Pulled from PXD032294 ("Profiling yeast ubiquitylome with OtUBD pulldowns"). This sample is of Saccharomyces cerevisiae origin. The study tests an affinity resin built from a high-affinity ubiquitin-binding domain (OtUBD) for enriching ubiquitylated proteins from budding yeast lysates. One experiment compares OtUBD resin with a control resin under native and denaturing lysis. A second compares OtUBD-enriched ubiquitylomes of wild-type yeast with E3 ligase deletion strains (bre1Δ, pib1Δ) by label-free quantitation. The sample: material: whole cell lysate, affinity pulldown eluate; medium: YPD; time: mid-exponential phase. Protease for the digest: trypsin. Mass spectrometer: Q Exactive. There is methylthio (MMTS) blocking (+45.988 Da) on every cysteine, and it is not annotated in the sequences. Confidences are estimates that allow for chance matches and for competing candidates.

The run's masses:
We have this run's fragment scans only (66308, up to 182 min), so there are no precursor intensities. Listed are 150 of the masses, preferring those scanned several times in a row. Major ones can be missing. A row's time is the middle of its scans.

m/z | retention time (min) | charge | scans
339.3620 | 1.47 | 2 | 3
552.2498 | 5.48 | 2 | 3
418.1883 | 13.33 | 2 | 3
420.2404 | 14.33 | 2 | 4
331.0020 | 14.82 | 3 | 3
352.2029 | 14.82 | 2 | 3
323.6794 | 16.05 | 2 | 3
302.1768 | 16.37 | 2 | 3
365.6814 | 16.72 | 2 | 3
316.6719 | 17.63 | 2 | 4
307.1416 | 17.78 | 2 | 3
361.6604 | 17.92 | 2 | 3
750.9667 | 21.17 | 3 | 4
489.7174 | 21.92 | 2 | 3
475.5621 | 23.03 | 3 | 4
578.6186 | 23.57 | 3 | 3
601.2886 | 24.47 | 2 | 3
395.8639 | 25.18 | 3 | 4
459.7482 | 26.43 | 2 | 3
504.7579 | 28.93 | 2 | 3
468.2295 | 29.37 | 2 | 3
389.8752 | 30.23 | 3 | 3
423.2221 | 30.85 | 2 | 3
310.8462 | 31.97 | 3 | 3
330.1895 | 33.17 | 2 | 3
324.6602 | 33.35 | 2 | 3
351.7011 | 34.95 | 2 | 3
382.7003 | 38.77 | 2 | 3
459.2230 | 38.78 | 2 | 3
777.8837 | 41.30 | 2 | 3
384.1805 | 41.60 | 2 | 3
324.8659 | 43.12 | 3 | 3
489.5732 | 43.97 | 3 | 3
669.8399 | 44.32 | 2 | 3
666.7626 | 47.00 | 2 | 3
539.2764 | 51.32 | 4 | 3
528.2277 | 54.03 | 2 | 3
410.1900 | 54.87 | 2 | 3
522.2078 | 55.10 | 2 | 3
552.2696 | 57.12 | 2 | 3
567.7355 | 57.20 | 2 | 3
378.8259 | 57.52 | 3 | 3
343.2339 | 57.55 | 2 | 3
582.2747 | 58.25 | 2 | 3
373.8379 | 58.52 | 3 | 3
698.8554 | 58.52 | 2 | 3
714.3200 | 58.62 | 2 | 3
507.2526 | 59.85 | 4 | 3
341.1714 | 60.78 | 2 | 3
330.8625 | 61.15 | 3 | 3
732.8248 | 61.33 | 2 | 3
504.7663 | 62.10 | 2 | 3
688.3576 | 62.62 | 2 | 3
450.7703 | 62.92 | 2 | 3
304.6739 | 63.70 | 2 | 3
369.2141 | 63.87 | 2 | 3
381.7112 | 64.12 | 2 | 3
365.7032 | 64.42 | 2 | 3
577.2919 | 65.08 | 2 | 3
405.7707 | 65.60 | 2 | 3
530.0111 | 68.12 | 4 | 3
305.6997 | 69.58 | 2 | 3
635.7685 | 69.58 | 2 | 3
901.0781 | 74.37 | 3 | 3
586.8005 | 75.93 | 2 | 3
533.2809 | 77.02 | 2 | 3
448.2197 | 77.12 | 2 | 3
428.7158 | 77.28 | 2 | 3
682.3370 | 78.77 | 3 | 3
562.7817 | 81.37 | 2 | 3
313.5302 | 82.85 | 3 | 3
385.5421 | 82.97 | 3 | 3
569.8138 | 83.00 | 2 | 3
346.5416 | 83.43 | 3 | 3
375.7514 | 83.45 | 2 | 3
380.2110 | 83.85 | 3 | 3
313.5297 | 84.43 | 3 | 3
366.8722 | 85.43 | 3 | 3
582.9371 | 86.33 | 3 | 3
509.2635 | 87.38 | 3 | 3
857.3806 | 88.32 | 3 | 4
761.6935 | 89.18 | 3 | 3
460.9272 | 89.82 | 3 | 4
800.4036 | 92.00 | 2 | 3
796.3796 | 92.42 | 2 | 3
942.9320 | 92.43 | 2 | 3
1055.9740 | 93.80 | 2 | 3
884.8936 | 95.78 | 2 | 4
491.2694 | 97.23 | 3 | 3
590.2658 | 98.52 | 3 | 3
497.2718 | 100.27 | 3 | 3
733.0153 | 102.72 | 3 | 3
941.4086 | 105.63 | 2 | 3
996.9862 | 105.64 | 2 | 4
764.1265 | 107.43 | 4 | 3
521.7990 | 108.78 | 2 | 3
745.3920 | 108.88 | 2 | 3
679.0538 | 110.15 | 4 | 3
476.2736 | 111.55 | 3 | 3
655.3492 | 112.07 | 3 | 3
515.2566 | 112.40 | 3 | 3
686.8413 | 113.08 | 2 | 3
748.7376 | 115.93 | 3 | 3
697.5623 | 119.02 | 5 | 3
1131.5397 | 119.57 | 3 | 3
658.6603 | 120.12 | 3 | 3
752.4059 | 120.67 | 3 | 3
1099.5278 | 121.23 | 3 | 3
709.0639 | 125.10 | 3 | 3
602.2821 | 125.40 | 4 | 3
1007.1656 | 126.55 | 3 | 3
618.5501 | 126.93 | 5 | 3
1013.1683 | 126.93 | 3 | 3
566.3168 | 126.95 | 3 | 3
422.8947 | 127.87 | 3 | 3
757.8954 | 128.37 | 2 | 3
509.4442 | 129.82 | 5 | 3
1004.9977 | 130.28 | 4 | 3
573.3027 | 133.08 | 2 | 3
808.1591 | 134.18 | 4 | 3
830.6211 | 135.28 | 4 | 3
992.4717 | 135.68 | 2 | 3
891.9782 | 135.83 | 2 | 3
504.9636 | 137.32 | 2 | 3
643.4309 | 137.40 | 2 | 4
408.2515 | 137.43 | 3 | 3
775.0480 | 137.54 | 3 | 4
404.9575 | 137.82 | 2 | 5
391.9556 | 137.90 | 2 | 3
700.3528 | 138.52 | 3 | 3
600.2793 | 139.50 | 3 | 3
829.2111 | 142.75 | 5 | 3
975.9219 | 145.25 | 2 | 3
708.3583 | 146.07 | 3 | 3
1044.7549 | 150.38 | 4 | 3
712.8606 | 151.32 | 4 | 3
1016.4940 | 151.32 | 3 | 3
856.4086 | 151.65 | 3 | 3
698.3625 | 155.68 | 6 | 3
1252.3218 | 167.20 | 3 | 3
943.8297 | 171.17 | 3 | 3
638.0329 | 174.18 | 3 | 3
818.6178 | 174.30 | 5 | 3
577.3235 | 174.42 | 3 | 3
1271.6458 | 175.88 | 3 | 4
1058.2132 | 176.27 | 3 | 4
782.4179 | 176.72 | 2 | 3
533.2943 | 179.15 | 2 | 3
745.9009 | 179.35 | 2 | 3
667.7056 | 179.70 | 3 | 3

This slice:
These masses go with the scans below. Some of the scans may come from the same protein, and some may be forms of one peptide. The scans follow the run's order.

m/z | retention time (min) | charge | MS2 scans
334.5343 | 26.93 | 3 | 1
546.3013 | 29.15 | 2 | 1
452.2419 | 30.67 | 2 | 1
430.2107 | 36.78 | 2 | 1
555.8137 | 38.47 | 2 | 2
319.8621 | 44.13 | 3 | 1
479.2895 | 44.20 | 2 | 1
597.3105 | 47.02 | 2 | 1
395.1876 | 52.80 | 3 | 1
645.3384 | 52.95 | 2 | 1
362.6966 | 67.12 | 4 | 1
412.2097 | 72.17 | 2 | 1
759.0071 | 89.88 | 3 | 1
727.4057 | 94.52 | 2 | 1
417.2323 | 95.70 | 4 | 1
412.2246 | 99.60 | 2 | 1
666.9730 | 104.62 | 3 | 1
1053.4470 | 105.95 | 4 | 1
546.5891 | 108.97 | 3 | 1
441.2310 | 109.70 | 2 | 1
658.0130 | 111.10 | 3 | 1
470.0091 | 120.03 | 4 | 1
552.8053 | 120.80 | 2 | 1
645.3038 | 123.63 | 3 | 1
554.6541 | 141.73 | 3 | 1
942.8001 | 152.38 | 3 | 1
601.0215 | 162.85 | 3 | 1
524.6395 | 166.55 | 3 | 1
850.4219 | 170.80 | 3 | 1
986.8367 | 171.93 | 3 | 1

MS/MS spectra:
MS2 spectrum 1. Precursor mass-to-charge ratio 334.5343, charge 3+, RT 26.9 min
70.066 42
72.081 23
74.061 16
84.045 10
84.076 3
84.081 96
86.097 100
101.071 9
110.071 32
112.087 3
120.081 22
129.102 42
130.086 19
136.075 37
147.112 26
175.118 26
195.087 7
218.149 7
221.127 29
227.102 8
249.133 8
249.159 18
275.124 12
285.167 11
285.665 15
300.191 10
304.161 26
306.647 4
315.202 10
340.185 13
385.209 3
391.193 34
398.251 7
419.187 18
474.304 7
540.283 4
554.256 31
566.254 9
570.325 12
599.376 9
Peaks accounted for: y1 +K (147.112) | y1²⁺ (74.061) | y5 (599.376) | y5²⁺ (300.191) | y1-H2O (129.102) | y1-NH3 (130.086) | b2-NH3 (249.133) | b3-H2O (385.209) | b5-NH3²⁺ (306.647) | internal PEL (340.185) | Imm-P (70.066) | Imm-E-H2O (84.045) | Imm-K-NH3 (84.081) | Imm-L/I (86.097) | Imm-H (110.071)
Peptide call: KHHPELLK (prob. 0.85)

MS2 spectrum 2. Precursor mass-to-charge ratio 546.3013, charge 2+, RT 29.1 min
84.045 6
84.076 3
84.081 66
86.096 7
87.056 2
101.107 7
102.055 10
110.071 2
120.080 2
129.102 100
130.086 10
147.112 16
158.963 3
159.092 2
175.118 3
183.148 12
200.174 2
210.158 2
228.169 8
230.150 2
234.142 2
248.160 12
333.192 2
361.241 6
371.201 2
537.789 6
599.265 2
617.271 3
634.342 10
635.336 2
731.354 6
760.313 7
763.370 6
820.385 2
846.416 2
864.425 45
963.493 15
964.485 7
Peaks accounted for: y1 +K (147.112) | y2 +T (248.160) | y3 +I (361.241) | y6 +SGE (634.342) | y7 +E (763.370) | y8 +T (864.425) | y9 +V (963.493) | b2 +KV (228.169) | b7 (731.354) | y1-H2O (129.102) | y1-NH3 (130.086) | y2-H2O (230.150) | y8-H2O (846.416) | b2-H2O (210.158) | a1 (101.107) | a2 (200.174) | precursor-NH3²⁺ (537.789) | Imm-E-H2O (84.045) | Imm-K-NH3 (84.081) | Imm-L/I (86.096) | Imm-E (102.055)
Peptide call: KVTESGEITK (prob. 0.99)

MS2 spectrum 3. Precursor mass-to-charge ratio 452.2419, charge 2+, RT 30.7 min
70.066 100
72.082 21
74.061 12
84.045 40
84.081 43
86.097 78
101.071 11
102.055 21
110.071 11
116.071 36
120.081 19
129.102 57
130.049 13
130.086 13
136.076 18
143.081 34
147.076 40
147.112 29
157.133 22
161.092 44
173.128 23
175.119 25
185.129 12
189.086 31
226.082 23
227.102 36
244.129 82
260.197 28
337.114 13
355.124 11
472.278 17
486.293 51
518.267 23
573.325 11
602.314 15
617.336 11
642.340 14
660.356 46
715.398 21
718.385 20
Peaks accounted for: y1 +Q (147.076) | y2 +P (244.129) | y5 +KET (602.314) | y6 +L (715.398) | b2 +ST (189.086) | b6 (660.356) | y1-NH3 (130.049) | y2-NH3 (227.102) | b6-H2O (642.340) | a2 (161.092) | internal TLKE (472.278) | Imm-P (70.066) | Imm-T (74.061) | Imm-E-H2O (84.045) | Imm-K-NH3 (84.081) | Imm-L/I (86.097) | Imm-Q (101.071) | Imm-E (102.055)
Peptide call: STLKETPQ (prob. 0.99)

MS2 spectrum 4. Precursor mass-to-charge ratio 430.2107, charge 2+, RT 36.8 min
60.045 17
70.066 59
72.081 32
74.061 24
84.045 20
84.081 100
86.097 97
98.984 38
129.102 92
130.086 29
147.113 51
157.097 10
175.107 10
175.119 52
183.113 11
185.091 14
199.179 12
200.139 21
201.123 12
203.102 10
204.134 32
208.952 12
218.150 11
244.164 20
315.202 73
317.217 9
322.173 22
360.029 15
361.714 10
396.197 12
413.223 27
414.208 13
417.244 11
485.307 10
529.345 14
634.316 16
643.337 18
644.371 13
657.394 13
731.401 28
Peaks accounted for: y1 +R (175.119) | y3 +LE (417.244) | y5 +PE (643.337) | y5²⁺ (322.173) | a1 (74.061) | Imm-P (70.066) | Imm-E-H2O (84.045) | Imm-L/I (86.097)
Peptide call: TDPELER (prob. 0.35)

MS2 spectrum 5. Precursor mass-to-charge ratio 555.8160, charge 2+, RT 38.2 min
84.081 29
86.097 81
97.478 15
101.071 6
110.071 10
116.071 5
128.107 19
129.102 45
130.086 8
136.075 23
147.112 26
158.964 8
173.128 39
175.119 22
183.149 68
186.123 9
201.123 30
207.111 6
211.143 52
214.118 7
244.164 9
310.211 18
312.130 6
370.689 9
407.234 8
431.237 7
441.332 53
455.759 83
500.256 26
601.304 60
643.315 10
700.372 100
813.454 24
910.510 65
Peaks accounted for: y1 +R (175.119) | y4 +HST (500.256) | y5 +T (601.304) | y6 +V (700.372) | y7 +I (813.454) | y7²⁺ (407.234) | y8 +P (910.510) | y8²⁺ (455.759) | b2 +VT (201.123) | a2 (173.128) | internal PI-CO (183.149) | internal PI (211.143) | internal PIV (310.211) | Imm-L/I (86.097) | Imm-H (110.071)
Peptide call: VTPIVTHSTR (prob. 0.99)

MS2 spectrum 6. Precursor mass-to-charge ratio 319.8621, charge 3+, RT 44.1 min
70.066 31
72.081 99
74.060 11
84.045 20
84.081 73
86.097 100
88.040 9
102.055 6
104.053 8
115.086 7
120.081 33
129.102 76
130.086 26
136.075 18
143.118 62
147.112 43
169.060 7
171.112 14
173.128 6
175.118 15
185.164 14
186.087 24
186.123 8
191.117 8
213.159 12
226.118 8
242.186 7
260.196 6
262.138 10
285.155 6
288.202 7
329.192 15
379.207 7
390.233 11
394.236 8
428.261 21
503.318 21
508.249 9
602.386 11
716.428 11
Peaks accounted for: y1 +K (147.112) | y1²⁺ (74.060) | y2 +D (262.138) | y3 +K (390.233) | y4 +L (503.318) | y5 +V (602.386) | y6 +N (716.428) | y7²⁺ +A (394.236) | b2 +AV (171.112) | y1-H2O (129.102) | y1-NH3 (130.086) | a2 (143.118) | internal VL-CO (185.164) | internal AN (186.087) | internal VL (213.159) | internal LK (242.186) | internal VAN (285.155) | Imm-V (72.081) | Imm-K-NH3 (84.081) | Imm-L/I (86.097) | Imm-D (88.040)
Peptide call: AVANVLKDK (prob. 0.99)

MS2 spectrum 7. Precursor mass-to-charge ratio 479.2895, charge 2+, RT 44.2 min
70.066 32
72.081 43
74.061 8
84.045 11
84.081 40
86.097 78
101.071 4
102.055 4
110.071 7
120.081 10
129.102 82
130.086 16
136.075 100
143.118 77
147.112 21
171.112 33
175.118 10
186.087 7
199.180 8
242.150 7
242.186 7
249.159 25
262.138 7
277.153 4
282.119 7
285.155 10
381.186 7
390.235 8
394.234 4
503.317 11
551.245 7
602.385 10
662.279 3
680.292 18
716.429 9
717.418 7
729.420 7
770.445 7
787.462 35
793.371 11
The same neutral mass as scan 6, at another charge and at about the same time. The peaks in common include scan 6's b2, y1, y2, y3, y4, y5, y6 and y7²⁺.
Peaks accounted for: y1 +K (147.112) | y2 +D (262.138) | y3 +K (390.235) | y4 +L (503.317) | y5 +V (602.385) | y6 +N (716.429) | y7 +A (787.462) | y7²⁺ (394.234) | b2 +AV (171.112) | b3 +A (242.150) | y1-H2O (129.102) | y1-NH3 (130.086) | y7-NH3 (770.445) | a2 (143.118) | internal AN (186.087) | internal LK (242.186) | internal VAN (285.155) | Imm-V (72.081) | Imm-K-NH3 (84.081) | Imm-L/I (86.097)
Peptide call: AVANVLKDK (prob. 0.99)

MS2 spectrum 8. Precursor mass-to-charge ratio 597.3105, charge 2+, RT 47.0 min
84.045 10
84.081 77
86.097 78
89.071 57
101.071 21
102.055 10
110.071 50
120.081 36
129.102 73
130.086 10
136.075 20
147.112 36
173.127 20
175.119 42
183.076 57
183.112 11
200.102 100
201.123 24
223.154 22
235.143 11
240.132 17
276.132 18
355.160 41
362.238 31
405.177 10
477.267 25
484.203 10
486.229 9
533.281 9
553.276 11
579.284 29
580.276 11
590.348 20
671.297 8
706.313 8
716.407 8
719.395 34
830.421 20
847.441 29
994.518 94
Peaks accounted for: y1 +K (147.112) | y3 +SK (362.238) | y4 +D (477.267) | y5 +L (590.348) | y6 +E (719.395) | y7 +Q (847.441) | y8 +F (994.518) | b2 +AQ (200.102) | y1-H2O (129.102) | y1-NH3 (130.086) | y7-NH3 (830.421) | y9-NH3²⁺ (553.276) | b2-NH3 (183.076) | internal QF (276.132) | internal FQE (405.177) | Imm-E-H2O (84.045) | Imm-K-NH3 (84.081) | Imm-L/I (86.097) | Imm-Q (101.071) | Imm-E (102.055) | Imm-F (120.081)
Peptide call: AQFQELDSKK (prob. 0.99)

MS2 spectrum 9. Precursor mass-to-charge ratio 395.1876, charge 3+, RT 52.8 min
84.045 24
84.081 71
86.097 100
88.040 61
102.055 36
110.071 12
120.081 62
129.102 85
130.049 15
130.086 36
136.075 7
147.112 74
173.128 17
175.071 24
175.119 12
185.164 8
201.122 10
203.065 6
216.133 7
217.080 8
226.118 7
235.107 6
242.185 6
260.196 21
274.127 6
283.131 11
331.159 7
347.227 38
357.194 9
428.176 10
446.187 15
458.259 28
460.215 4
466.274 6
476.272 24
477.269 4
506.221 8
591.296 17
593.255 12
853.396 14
Peaks accounted for: y1 +K (147.112) | y2 +L (260.196) | y3 +S (347.227) | y4 +E (476.272) | y5 +D (591.296) | y7 +DF (853.396) | b2 +DS (203.065) | b3 +K (331.159) | b4 +D (446.187) | b5 +F (593.255) | y1-H2O (129.102) | y1-NH3 (130.086) | y2-H2O (242.185) | y4-H2O (458.259) | b4-H2O (428.176) | a1 (88.040) | a2 (175.071) | internal SL-CO (173.128) | internal SL (201.122) | internal SK (216.133) | internal ES (217.080) | internal KDFD (506.221) | Imm-E-H2O (84.045) | Imm-K-NH3 (84.081) | Imm-L/I (86.097) | Imm-E (102.055) | Imm-F (120.081)
Peptide call: DSKDFDESLK (prob. 0.99)

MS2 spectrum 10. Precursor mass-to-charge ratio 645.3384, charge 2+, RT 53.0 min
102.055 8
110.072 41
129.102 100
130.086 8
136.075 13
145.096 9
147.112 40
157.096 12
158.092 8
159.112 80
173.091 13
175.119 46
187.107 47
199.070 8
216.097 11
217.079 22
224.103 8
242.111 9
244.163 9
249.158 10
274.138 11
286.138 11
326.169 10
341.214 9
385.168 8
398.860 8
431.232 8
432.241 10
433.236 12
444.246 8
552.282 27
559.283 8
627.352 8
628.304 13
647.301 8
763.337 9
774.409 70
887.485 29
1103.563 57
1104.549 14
Peaks accounted for: y1 +R (175.119) | y6 (774.409) | y7 +L (887.485) | y7²⁺ (444.246) | y9 +SE (1103.563) | y9²⁺ (552.282) | b2 +SV (187.107) | b3 +S (274.138) | y1-NH3 (158.092) | y5-H2O (628.304) | b4-H2O (385.168) | a2 (159.112) | internal SE-H2O (199.070) | internal SE (217.079) | Imm-E (102.055)
Peptide call: SVSELKDEVQR (prob. 0.99)

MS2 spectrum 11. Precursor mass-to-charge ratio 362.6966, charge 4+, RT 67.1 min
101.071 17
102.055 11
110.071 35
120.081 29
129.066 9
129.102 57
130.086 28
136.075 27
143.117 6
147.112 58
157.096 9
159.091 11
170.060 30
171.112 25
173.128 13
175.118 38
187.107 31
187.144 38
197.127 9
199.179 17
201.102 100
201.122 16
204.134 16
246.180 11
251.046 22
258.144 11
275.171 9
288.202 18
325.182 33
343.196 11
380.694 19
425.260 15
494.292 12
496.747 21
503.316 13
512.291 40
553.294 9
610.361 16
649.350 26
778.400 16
Peaks accounted for: y1 +R (175.118) | y2 +L (288.202) | y3 +H (425.260) | y4 +S (512.291) | y5 +H (649.350) | y5²⁺ (325.182) | y6 +E (778.400) | y8²⁺ +DV (496.747) | y9²⁺ +I (553.294) | b2 +LG (171.112) | b4 +AT (343.196) | y6-H2O²⁺ (380.694) | a2 (143.117) | Imm-E (102.055) | Imm-H (110.071)
Peptide call: LGATIDVEHSHLR (prob. 0.99)

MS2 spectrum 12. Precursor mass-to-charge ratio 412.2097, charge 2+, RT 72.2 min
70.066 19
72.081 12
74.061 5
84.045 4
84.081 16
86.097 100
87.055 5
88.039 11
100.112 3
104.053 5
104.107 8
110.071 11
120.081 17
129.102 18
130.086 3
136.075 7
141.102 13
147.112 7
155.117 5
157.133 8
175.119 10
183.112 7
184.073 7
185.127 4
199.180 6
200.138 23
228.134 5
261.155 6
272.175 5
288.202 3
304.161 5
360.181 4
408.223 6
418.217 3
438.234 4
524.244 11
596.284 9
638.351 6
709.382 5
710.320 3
Peaks accounted for: y1 +K (147.112) | y2 +N (261.155) | y3 +F (408.223) | y5 +GM (596.284) | b2 +NL (228.134) | y1-H2O (129.102) | y1-NH3 (130.086) | a1 (87.055) | a2 (200.138) | Imm-K-NH3 (84.081) | Imm-L/I (86.097) | Imm-M (104.053) | Imm-F (120.081)
Peptide call: NLGMFNK (prob. 0.99)

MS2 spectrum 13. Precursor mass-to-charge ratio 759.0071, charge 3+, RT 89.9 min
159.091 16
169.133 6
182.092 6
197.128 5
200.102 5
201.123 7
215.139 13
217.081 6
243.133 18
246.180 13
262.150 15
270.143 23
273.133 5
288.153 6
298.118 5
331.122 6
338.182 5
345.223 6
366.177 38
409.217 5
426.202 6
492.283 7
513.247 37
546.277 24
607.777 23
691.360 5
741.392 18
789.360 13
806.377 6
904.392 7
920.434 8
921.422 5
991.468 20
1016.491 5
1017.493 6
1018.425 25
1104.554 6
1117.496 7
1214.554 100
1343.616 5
Peaks accounted for: y2 +SR (262.150) | y3 +F (409.217) | y4 +H (546.277) | y6 +QD (789.360) | y7 +D (904.392) | y8 +N (1018.425) | y9 +V (1117.496) | y10 +P (1214.554) | y10²⁺ (607.777) | b3 +SSL (288.153) | b3-H2O (270.143) | internal PV-CO (169.133) | internal PV (197.128) | internal SL (201.123) | internal LE-CO (215.139) | internal ES (217.081) | internal LE (243.133) | internal SEN (331.122) | Imm-W (159.091)
Peptide call: SSLESENWQPVNDQDHFSR (prob. 0.99)

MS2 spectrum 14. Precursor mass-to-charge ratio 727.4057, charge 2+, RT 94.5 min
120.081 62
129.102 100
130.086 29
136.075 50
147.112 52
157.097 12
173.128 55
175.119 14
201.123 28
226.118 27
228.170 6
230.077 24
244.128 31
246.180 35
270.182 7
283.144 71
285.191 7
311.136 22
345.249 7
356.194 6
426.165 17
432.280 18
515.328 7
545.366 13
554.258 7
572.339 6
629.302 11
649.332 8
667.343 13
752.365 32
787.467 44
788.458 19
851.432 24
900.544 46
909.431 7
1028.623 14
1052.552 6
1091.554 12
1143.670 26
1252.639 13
Peaks accounted for: y1 +K (147.112) | y2 +V (246.180) | y3 +V (345.249) | y4 +S (432.280) | y5 +L (545.366) | y7 +NQ (787.467) | y8 +I (900.544) | y10 +DK (1143.670) | y10²⁺ (572.339) | b2 +FY (311.136) | b3 +D (426.165) | b4 +K (554.258) | b5 +I (667.343) | y1-H2O (129.102) | y1-NH3 (130.086) | y2-H2O (228.170) | b5-H2O (649.332) | b9-H2O (1091.554) | a2 (283.144) | internal LS-CO (173.128) | internal LS (201.123) | internal DK (244.128) | internal INQ (356.194) | Imm-F (120.081) | Imm-Y (136.075)
Peptide call: FYDKINQLSVVK (prob. 0.99)

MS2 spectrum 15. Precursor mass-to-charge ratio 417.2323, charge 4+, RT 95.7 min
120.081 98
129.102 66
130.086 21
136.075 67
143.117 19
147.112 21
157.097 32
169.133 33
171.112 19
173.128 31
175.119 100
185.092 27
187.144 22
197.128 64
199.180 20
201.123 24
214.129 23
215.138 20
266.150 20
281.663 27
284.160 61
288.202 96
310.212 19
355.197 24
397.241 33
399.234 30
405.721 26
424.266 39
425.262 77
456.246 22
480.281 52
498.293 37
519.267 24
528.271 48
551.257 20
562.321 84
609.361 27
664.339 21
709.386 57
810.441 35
Peaks accounted for: y1 +R (175.119) | y2 +I (288.202) | y3 +H (425.262) | y4 +H (562.321) | y4²⁺ (281.663) | y5 +F (709.386) | y5²⁺ (355.197) | y6 +T (810.441) | y6²⁺ (405.721) | y7²⁺ +T (456.246) | y9²⁺ +GS (528.271) | b2 +SP (185.092) | b3 +V (284.160) | b4 +L (397.241) | b5 +T (498.293) | y9-H2O²⁺ (519.267) | b3-H2O (266.150) | b5-H2O (480.281) | a2 (157.097) | internal LG-CO (143.117) | internal PV-CO (169.133) | internal LG (171.112) | internal LT-CO (187.144) | internal PV (197.128) | internal LT (215.138) | internal PVL (310.212) | Imm-F (120.081)
Peptide call: SPVLTLGSTTFHHIR (prob. 0.98)

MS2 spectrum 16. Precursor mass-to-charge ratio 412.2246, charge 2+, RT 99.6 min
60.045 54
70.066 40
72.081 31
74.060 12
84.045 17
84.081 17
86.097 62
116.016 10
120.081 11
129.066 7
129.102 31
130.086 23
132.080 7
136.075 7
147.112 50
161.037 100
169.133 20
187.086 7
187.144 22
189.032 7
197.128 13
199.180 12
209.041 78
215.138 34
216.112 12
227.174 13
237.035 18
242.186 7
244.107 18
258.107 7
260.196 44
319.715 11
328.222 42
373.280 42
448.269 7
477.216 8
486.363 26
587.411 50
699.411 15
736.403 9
Peaks accounted for: y1 +K (147.112) | y2 +I (260.196) | y3 +L (373.280) | y4 +I (486.363) | y5 +T (587.411) | y6 +C (736.403) | b2 +SC (237.035) | y1-H2O (129.102) | y1-NH3 (130.086) | y2-H2O (242.186) | a1 (60.045) | a2 (209.041) | internal TI-CO (187.144) | internal TI-H2O (197.128) | internal IL-CO (199.180) | internal TI (215.138) | internal IL (227.174) | internal TIL (328.222) | internal CTIL (477.216) | Imm-T (74.060) | Imm-K-NH3 (84.081) | Imm-L/I (86.097)
Peptide call: SCTILIK (prob. 0.99)

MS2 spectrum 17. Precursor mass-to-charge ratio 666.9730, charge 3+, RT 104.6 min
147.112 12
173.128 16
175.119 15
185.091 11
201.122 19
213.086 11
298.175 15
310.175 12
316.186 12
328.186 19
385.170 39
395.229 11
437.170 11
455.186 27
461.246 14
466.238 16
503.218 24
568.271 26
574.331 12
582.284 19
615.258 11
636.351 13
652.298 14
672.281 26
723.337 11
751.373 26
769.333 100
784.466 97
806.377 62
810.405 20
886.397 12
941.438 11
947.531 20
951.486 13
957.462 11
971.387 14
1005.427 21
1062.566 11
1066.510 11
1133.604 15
Peaks accounted for: y1 +K (147.112) | y3 +FT (395.229) | y5 +CA (615.258) | y6 +G (672.281) | y7 +P (769.333) | y7²⁺ (385.170) | y9 +SD (971.387) | b4 (455.186) | b5 +I (568.271) | b6 +K(gg) (810.405) | internal K(gg)FA (461.246) | internal IK(gg)FA (574.331)
Peptide call: DTTHIK(gg)FASDPGCAFTK (prob. 0.90)

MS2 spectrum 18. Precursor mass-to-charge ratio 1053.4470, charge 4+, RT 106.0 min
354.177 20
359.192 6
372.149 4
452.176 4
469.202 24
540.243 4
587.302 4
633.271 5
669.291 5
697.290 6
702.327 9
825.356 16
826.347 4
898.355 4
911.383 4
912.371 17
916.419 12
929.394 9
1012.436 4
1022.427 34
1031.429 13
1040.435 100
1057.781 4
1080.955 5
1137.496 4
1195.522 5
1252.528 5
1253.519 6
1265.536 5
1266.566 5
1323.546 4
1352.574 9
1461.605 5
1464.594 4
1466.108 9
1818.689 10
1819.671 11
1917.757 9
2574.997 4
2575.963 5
Peaks accounted for: y3 +DPK (359.192) | y5 +ID (587.302) | y6 +D (702.327) | y8 +VD (916.419) | y11 +EYD (1323.546) | y17²⁺ (1031.429) | y18²⁺ +V (1080.955) | y21²⁺ +DDL (1252.528) | y27³⁺ (1057.781) | b3 +NEQ (372.149) | b6 +STH (697.290) | b7 +Q (825.356) | b8 +S (912.371) | b9 +Q (1040.435) | b10 +P (1137.496) | b11 +Q (1265.536) | b11²⁺ (633.271) | y25-H2O²⁺ (1464.594) | b9-H2O (1022.427) | b33-H2O²⁺ (1917.757) | a6 (669.291) | a9 (1012.436) | internal QPQ (354.177) | internal PQQD (469.202) | internal PQQDA (540.243)
Peptide call: NEQSTHQSQPQQDAQDDLVLEDDEHEYDVDDIDDPK (prob. 0.90)

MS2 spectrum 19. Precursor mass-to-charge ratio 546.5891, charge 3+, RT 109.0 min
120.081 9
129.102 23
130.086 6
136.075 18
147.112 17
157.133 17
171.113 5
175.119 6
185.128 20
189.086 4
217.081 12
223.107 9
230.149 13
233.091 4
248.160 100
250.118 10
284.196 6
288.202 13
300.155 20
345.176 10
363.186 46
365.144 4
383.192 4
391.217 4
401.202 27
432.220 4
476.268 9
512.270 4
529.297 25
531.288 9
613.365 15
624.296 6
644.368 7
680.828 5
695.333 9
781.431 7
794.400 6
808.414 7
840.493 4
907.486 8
Peaks accounted for: y1 +R (175.119) | y3 +QE (432.220) | y4 +V (531.288) | y5 +L (644.368) | y6 +H (781.431) | y6²⁺ (391.217) | y11²⁺ (680.828) | b3 +NYS (365.144) | a2 (250.118) | Imm-F (120.081) | Imm-Y (136.075)
Peptide call: NYSSEFEHLVQER (prob. 0.99)

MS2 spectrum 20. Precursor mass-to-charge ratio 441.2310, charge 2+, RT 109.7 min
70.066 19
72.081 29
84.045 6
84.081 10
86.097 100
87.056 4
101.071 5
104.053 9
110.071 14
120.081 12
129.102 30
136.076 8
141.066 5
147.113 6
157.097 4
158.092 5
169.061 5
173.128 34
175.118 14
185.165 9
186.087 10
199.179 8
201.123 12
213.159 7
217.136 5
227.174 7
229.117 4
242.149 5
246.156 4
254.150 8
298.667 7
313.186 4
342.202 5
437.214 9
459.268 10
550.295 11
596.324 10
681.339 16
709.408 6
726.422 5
Peaks accounted for: y1 +R (175.118) | y3 +FD (437.214) | y4 +I (550.295) | y5 +M (681.339) | b2 +SL (201.123) | y1-NH3 (158.092) | a2 (173.128) | Imm-L/I (86.097) | Imm-M (104.053) | Imm-F (120.081)
Peptide call: SLMIFDR (prob. 0.90)

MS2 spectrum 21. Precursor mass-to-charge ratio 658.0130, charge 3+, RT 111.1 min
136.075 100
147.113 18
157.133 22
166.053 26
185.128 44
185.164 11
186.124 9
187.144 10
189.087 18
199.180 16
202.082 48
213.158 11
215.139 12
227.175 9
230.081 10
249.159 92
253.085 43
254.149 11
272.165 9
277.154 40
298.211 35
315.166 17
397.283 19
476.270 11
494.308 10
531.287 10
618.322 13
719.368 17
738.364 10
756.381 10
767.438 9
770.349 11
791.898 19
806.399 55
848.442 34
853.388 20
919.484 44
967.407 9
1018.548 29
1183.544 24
Relative to scan 9, this peptide measures about 788.48 Da heavier. Shared peaks include that scan's y1, y4 and y7.
Peaks accounted for: y1 +K (147.113) | y4 +ESL (476.270) | y6 +FD (738.364) | y7 +D (853.388) | y10 +DSK (1183.544) | y13²⁺ +SLK (756.381) | y14²⁺ +A (791.898) | y15²⁺ +L (848.442) | b2 +YL (277.154) | a2 (249.159) | internal LLA (298.211) | Imm-Y (136.075)
Peptide call: YLLASLKDSKDFDESLK (prob. 0.99)

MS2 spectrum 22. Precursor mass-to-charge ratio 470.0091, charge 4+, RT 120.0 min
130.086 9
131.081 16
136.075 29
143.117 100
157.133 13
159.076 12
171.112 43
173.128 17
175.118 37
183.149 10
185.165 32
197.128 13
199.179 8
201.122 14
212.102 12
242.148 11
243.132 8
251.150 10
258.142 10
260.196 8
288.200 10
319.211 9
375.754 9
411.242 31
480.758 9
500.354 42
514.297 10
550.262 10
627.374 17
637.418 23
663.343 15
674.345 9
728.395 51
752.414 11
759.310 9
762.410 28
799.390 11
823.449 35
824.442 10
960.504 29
Peaks accounted for: y1 +R (175.118) | y3 +VH (411.242) | y6 +NNI (752.414) | y7 +A (823.449) | y8 +H (960.504) | y8²⁺ (480.758) | b2 +GI (171.112) | b3 +A (242.148) | y11-NH3²⁺ (674.345) | a2 (143.117) | internal AS-CO (131.081) | internal AS (159.076) | internal LH (251.150) | Imm-Y (136.075)
Peptide call: GIASALQYLHANNIVHR (prob. 0.90)

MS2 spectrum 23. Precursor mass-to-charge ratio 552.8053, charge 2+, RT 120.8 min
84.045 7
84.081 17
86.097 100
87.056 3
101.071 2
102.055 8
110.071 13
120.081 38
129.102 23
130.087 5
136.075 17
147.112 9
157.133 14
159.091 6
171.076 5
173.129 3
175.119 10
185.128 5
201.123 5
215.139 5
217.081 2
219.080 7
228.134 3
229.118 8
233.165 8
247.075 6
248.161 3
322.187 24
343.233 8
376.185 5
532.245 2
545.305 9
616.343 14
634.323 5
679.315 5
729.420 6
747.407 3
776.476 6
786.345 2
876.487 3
Peaks accounted for: y1 +R (175.119) | y5 (545.305) | y6 +A (616.343) | y7 +I (729.420) | y8 +F (876.487) | b2 +ID (229.118) | b3 +F (376.185) | a2 (201.123) | internal IA-CO (157.133) | internal IA (185.128) | Imm-E-H2O (84.045) | Imm-L/I (86.097) | Imm-E (102.055) | Imm-F (120.081)
Peptide call: IDFIAGIEAR (prob. 0.99)

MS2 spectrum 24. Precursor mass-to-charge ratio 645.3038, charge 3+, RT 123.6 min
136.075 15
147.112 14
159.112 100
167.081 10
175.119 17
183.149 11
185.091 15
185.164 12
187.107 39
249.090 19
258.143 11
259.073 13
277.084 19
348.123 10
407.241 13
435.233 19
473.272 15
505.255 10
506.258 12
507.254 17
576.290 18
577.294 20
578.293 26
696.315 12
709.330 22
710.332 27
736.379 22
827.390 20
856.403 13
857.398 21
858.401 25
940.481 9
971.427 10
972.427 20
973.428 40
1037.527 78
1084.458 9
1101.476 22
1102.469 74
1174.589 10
Peaks accounted for: y1 +K (147.112) | y6 (827.390) | y7 +L (940.481) | y8 +P (1037.527) | y9 +H (1174.589) | y12²⁺ +PSL (736.379) | b2 +M(ox)E (277.084) | b3 +A (348.123) | y2-H2O (258.143) | b2-H2O (259.073) | b7-CH4SO (696.315) | a2 (249.090) | internal PSLH (435.233)
Peptide call: M(ox)EADPSLHPLFEQFEK (prob. 0.99)

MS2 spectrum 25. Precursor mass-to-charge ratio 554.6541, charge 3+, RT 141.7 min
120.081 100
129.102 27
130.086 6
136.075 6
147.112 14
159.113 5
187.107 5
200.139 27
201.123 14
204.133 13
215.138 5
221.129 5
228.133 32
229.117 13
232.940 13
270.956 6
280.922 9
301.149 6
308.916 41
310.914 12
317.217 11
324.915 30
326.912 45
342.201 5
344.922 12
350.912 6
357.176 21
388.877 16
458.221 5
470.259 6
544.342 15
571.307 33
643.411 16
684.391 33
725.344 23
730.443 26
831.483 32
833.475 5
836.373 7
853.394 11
Peaks accounted for: y1 +K (147.112) | y2 +G (204.133) | y3 +L (317.217) | y3²⁺ (159.113) | y5 +NL (544.342) | y6 +V (643.411) | y7 +S (730.443) | y8 +T (831.483) | b2 +KA (200.139) | b4 +EE (458.221) | b5 +L (571.307) | b6 +I (684.391) | y1-H2O (129.102) | y1-NH3 (130.086) | y2-NH3 (187.107) | internal NL (228.133) | internal SVN (301.149) | Imm-F (120.081)
Peptide call: KAEELIFTSVNLLGK (prob. 0.99)

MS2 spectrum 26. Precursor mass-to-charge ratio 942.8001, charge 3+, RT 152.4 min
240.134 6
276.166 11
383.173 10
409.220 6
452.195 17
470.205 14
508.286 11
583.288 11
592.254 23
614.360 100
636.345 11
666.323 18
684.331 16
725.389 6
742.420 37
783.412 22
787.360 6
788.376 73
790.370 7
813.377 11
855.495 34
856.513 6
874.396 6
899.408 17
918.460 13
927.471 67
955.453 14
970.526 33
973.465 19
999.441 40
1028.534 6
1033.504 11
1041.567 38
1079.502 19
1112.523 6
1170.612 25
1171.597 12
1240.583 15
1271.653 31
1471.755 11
Peaks accounted for: y5 (592.254) | y7 +PV (788.376) | y9 +YQ (1079.502) | b4 (409.220) | b5 +V (508.286) | b6 +Q (636.345) | b7 +F (783.412) | b16²⁺ (955.453) | y8-NH3 (899.408)
Peptide call: LSHAVQFPFFSIEN(deam)QYQPVSNEDK as its M+1 isotope (prob. 0.55); alternatively LSHAVQFPFFSIENQYQPVSNEDK as its M+2 isotope (prob. 0.15); alternatively LSHAVQFPFFSIENQ(deam)YQPVSNEDK as its M+1 isotope (prob. 0.15)
The 1 Da shift has two readings: isotope or deamidation.

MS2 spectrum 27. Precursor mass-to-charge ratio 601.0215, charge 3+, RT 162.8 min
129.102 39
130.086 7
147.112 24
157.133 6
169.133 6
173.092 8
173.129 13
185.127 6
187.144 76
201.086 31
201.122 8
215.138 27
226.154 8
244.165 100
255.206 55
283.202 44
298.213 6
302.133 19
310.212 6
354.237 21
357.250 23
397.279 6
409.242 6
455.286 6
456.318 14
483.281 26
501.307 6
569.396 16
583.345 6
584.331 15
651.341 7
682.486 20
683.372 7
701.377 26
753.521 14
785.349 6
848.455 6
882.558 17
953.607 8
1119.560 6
Peaks accounted for: y1 +K (147.112) | y2 +P (244.165) | y3 +I (357.250) | y4 +V (456.318) | y5 +L (569.396) | y6 +L (682.486) | y7 +A (753.521) | y8 +E (882.558) | y9 +A (953.607) | b5 (501.307) | b7 +EA (701.377) | b8 +F (848.455) | b11 +AEA (1119.560) | y1-H2O (129.102) | y1-NH3 (130.086) | y2-H2O (226.154) | b7-H2O (683.372) | internal ALL (298.213) | internal VIP (310.212) | internal ALLV (397.279)
Peptide call: TKTGIEAFAEALLVIPK (prob. 0.99)

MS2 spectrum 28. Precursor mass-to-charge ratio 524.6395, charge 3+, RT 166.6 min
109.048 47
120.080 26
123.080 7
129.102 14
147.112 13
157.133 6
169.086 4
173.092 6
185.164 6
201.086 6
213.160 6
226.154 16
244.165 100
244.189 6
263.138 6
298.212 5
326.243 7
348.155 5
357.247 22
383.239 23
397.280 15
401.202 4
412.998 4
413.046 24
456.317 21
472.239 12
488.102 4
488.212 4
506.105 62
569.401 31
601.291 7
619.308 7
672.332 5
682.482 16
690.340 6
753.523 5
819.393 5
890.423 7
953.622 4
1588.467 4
Against scan 27, this peptide measures about 229.15 Da lighter. Recurring here: that scan's y1, y2, y3, y4, y5, y6 and y7. Shifted by that mass: that scan's b7 to 472.239 (b5 here), b8 to 619.308 (b6 here), b11 to 890.423 (b9 here).
Peaks accounted for: y1 +K (147.112) | y2 +P (244.165) | y3 +I (357.247) | y4 +V (456.317) | y5 +L (569.401) | y6 +L (682.482) | y7 +A (753.523) | b4 (401.202) | b5 +A (472.239) | b6 +F (619.308) | b7 +A (690.340) | b8 +E (819.393) | b9 +A (890.423) | y1-H2O (129.102) | y2-H2O (226.154) | b6-H2O (601.291) | b7-H2O (672.332) | internal EA-CO (173.092) | internal LV-CO (185.164) | internal EA (201.086) | internal LV (213.160) | internal ALL (298.212) | internal LLV (326.243) | internal EAF (348.155) | internal ALLV (397.280) | Imm-F (120.080)
Peptide call: TGIEAFAEALLVIPK (prob. 0.99)

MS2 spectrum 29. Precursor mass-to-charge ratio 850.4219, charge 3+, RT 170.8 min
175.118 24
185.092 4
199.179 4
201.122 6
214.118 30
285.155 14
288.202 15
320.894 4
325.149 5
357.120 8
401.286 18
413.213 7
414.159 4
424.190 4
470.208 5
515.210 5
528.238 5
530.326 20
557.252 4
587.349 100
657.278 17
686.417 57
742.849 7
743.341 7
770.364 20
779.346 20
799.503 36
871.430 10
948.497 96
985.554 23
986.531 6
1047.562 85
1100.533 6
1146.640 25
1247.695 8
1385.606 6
Peaks accounted for: y1 +R (175.118) | y2 +L (288.202) | y3 +L (401.286) | y4 +E (530.326) | y5 +G (587.349) | y6 +V (686.417) | y7 +L (799.503) | y8 +C (948.497) | y9 +V (1047.562) | y10 +V (1146.640) | b3 +AAA (214.118) | b4 +A (285.155) | b5 +Q (413.213) | b6 +D (528.238) | b7 +E (657.278) | b8 +I (770.364) | b15-H2O (1385.606) | internal TV (201.122)
Peptide call: AAAAQDEITGDGTTTVVCLVGELLR (prob. 0.99)

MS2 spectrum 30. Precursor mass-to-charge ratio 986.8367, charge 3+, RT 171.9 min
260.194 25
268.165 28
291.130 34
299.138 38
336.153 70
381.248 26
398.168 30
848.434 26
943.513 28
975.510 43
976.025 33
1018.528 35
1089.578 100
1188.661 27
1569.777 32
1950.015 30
Peaks accounted for: y2 +LK (260.194) | y7 (848.434) | y9 +GI (1018.528) | y10 +A (1089.578) | y11 +V (1188.661) | y14 +AM(ox)Y (1569.777) | y18 (1950.015) | y18²⁺ (975.510) | b3 +TAY (336.153) | y8-H2O (943.513) | internal PVA (268.165) | internal LPVA (381.248) | internal AYY (398.168)
Peptide call: TAYYSFYLPVALAM(ox)YVAGITDEKDLK (prob. 0.90)

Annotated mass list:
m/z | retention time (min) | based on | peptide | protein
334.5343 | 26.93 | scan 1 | KHHPELLK | EMI2
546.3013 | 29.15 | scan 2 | KVTESGEITK | NOP10
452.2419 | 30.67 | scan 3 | STLKETPQ | CCT6
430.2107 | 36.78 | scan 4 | TDPELER (only a guess) | SEN1, if the peptide is right
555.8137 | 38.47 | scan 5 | VTPIVTHSTR | APM4
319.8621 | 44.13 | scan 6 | AVANVLKDK | CCT6
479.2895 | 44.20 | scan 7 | AVANVLKDK | CCT6
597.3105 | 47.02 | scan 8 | AQFQELDSKK | RPN9
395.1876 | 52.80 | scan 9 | DSKDFDESLK | RPN9
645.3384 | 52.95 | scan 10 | SVSELKDEVQR | YOR296W
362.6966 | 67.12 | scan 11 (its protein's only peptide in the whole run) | LGATIDVEHSHLR | GTR1 (rests on one peptide)
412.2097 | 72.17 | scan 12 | NLGMFNK | EDC3
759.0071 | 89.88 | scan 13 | SSLESENWQPVNDQDHFSR | YOR296W
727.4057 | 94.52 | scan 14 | FYDKINQLSVVK | RPN9
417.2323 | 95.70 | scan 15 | SPVLTLGSTTFHHIR | APM4
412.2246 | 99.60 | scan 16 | SCTILIK | CCT6
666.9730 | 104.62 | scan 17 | DTTHIK(gg)FASDPGCAFTK | AHP1
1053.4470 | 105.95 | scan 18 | NEQSTHQSQPQQDAQDDLVLEDDEHEYDVDDIDDPK | EDC3
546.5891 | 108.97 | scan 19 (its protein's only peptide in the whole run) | NYSSEFEHLVQER | ALG13 (rests on one peptide)
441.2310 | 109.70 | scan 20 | SLMIFDR | YKR018C (or a close relative)
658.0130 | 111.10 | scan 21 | YLLASLKDSKDFDESLK | RPN9
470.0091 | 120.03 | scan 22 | GIASALQYLHANNIVHR | KIN2
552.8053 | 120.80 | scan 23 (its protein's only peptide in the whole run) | IDFIAGIEAR | APT2 (rests on one peptide)
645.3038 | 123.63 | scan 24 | M(ox)EADPSLHPLFEQFEK | RPN9
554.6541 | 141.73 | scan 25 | KAEELIFTSVNLLGK | YKR018C (or a close relative)
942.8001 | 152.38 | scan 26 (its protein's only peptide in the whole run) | LSHAVQFPFFSIEN(deam)QYQPVSNEDK as its M+1 isotope (uncertain) | SLM2 (rests on one peptide)
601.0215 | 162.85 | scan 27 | TKTGIEAFAEALLVIPK | CCT6
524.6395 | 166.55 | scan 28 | TGIEAFAEALLVIPK | CCT6
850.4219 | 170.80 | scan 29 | AAAAQDEITGDGTTTVVCLVGELLR | CCT6
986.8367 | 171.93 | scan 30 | TAYYSFYLPVALAM(ox)YVAGITDEKDLK | ERG20

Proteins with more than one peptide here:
- Scans 3, 6, 7, 16, 27, 28 and 29: 6 peptides of T-complex protein 1 subunit zeta (CCT6, P39079). These scans cover residues 79-103, 375-381, 401-409, 440-456 and 539-546 of its 546 residues.
- Scans 5 and 15: 2 peptides of AP-2 complex subunit mu (APM4, Q99186). These scans cover residues 44-58 and 343-352 of its 491 residues.
- Scans 8, 9, 14, 21 and 24: 5 peptides of 26S proteasome regulatory subunit RPN9 (RPN9, Q04062). These scans cover residues 16-31, 69-97 and 104-113 of its 393 residues.
- Scans 10 and 13: 2 peptides of Uncharacterized protein YOR296W (YOR296W, Q08748). These scans cover residues 666-684 and 1176-1186 of its 1289 residues.
- Scans 12 and 18: 2 peptides of Enhancer of mRNA-decapping protein 3 (EDC3, P39998). These scans cover residues 110-116 and 172-207 of its 551 residues.
- Scans 20 and 25: 2 peptides of IML2-like protein YKR018C (YKR018C, P36114). These scans cover residues 450-456 and 518-532 of its 725 residues. Each could also come from a close relative.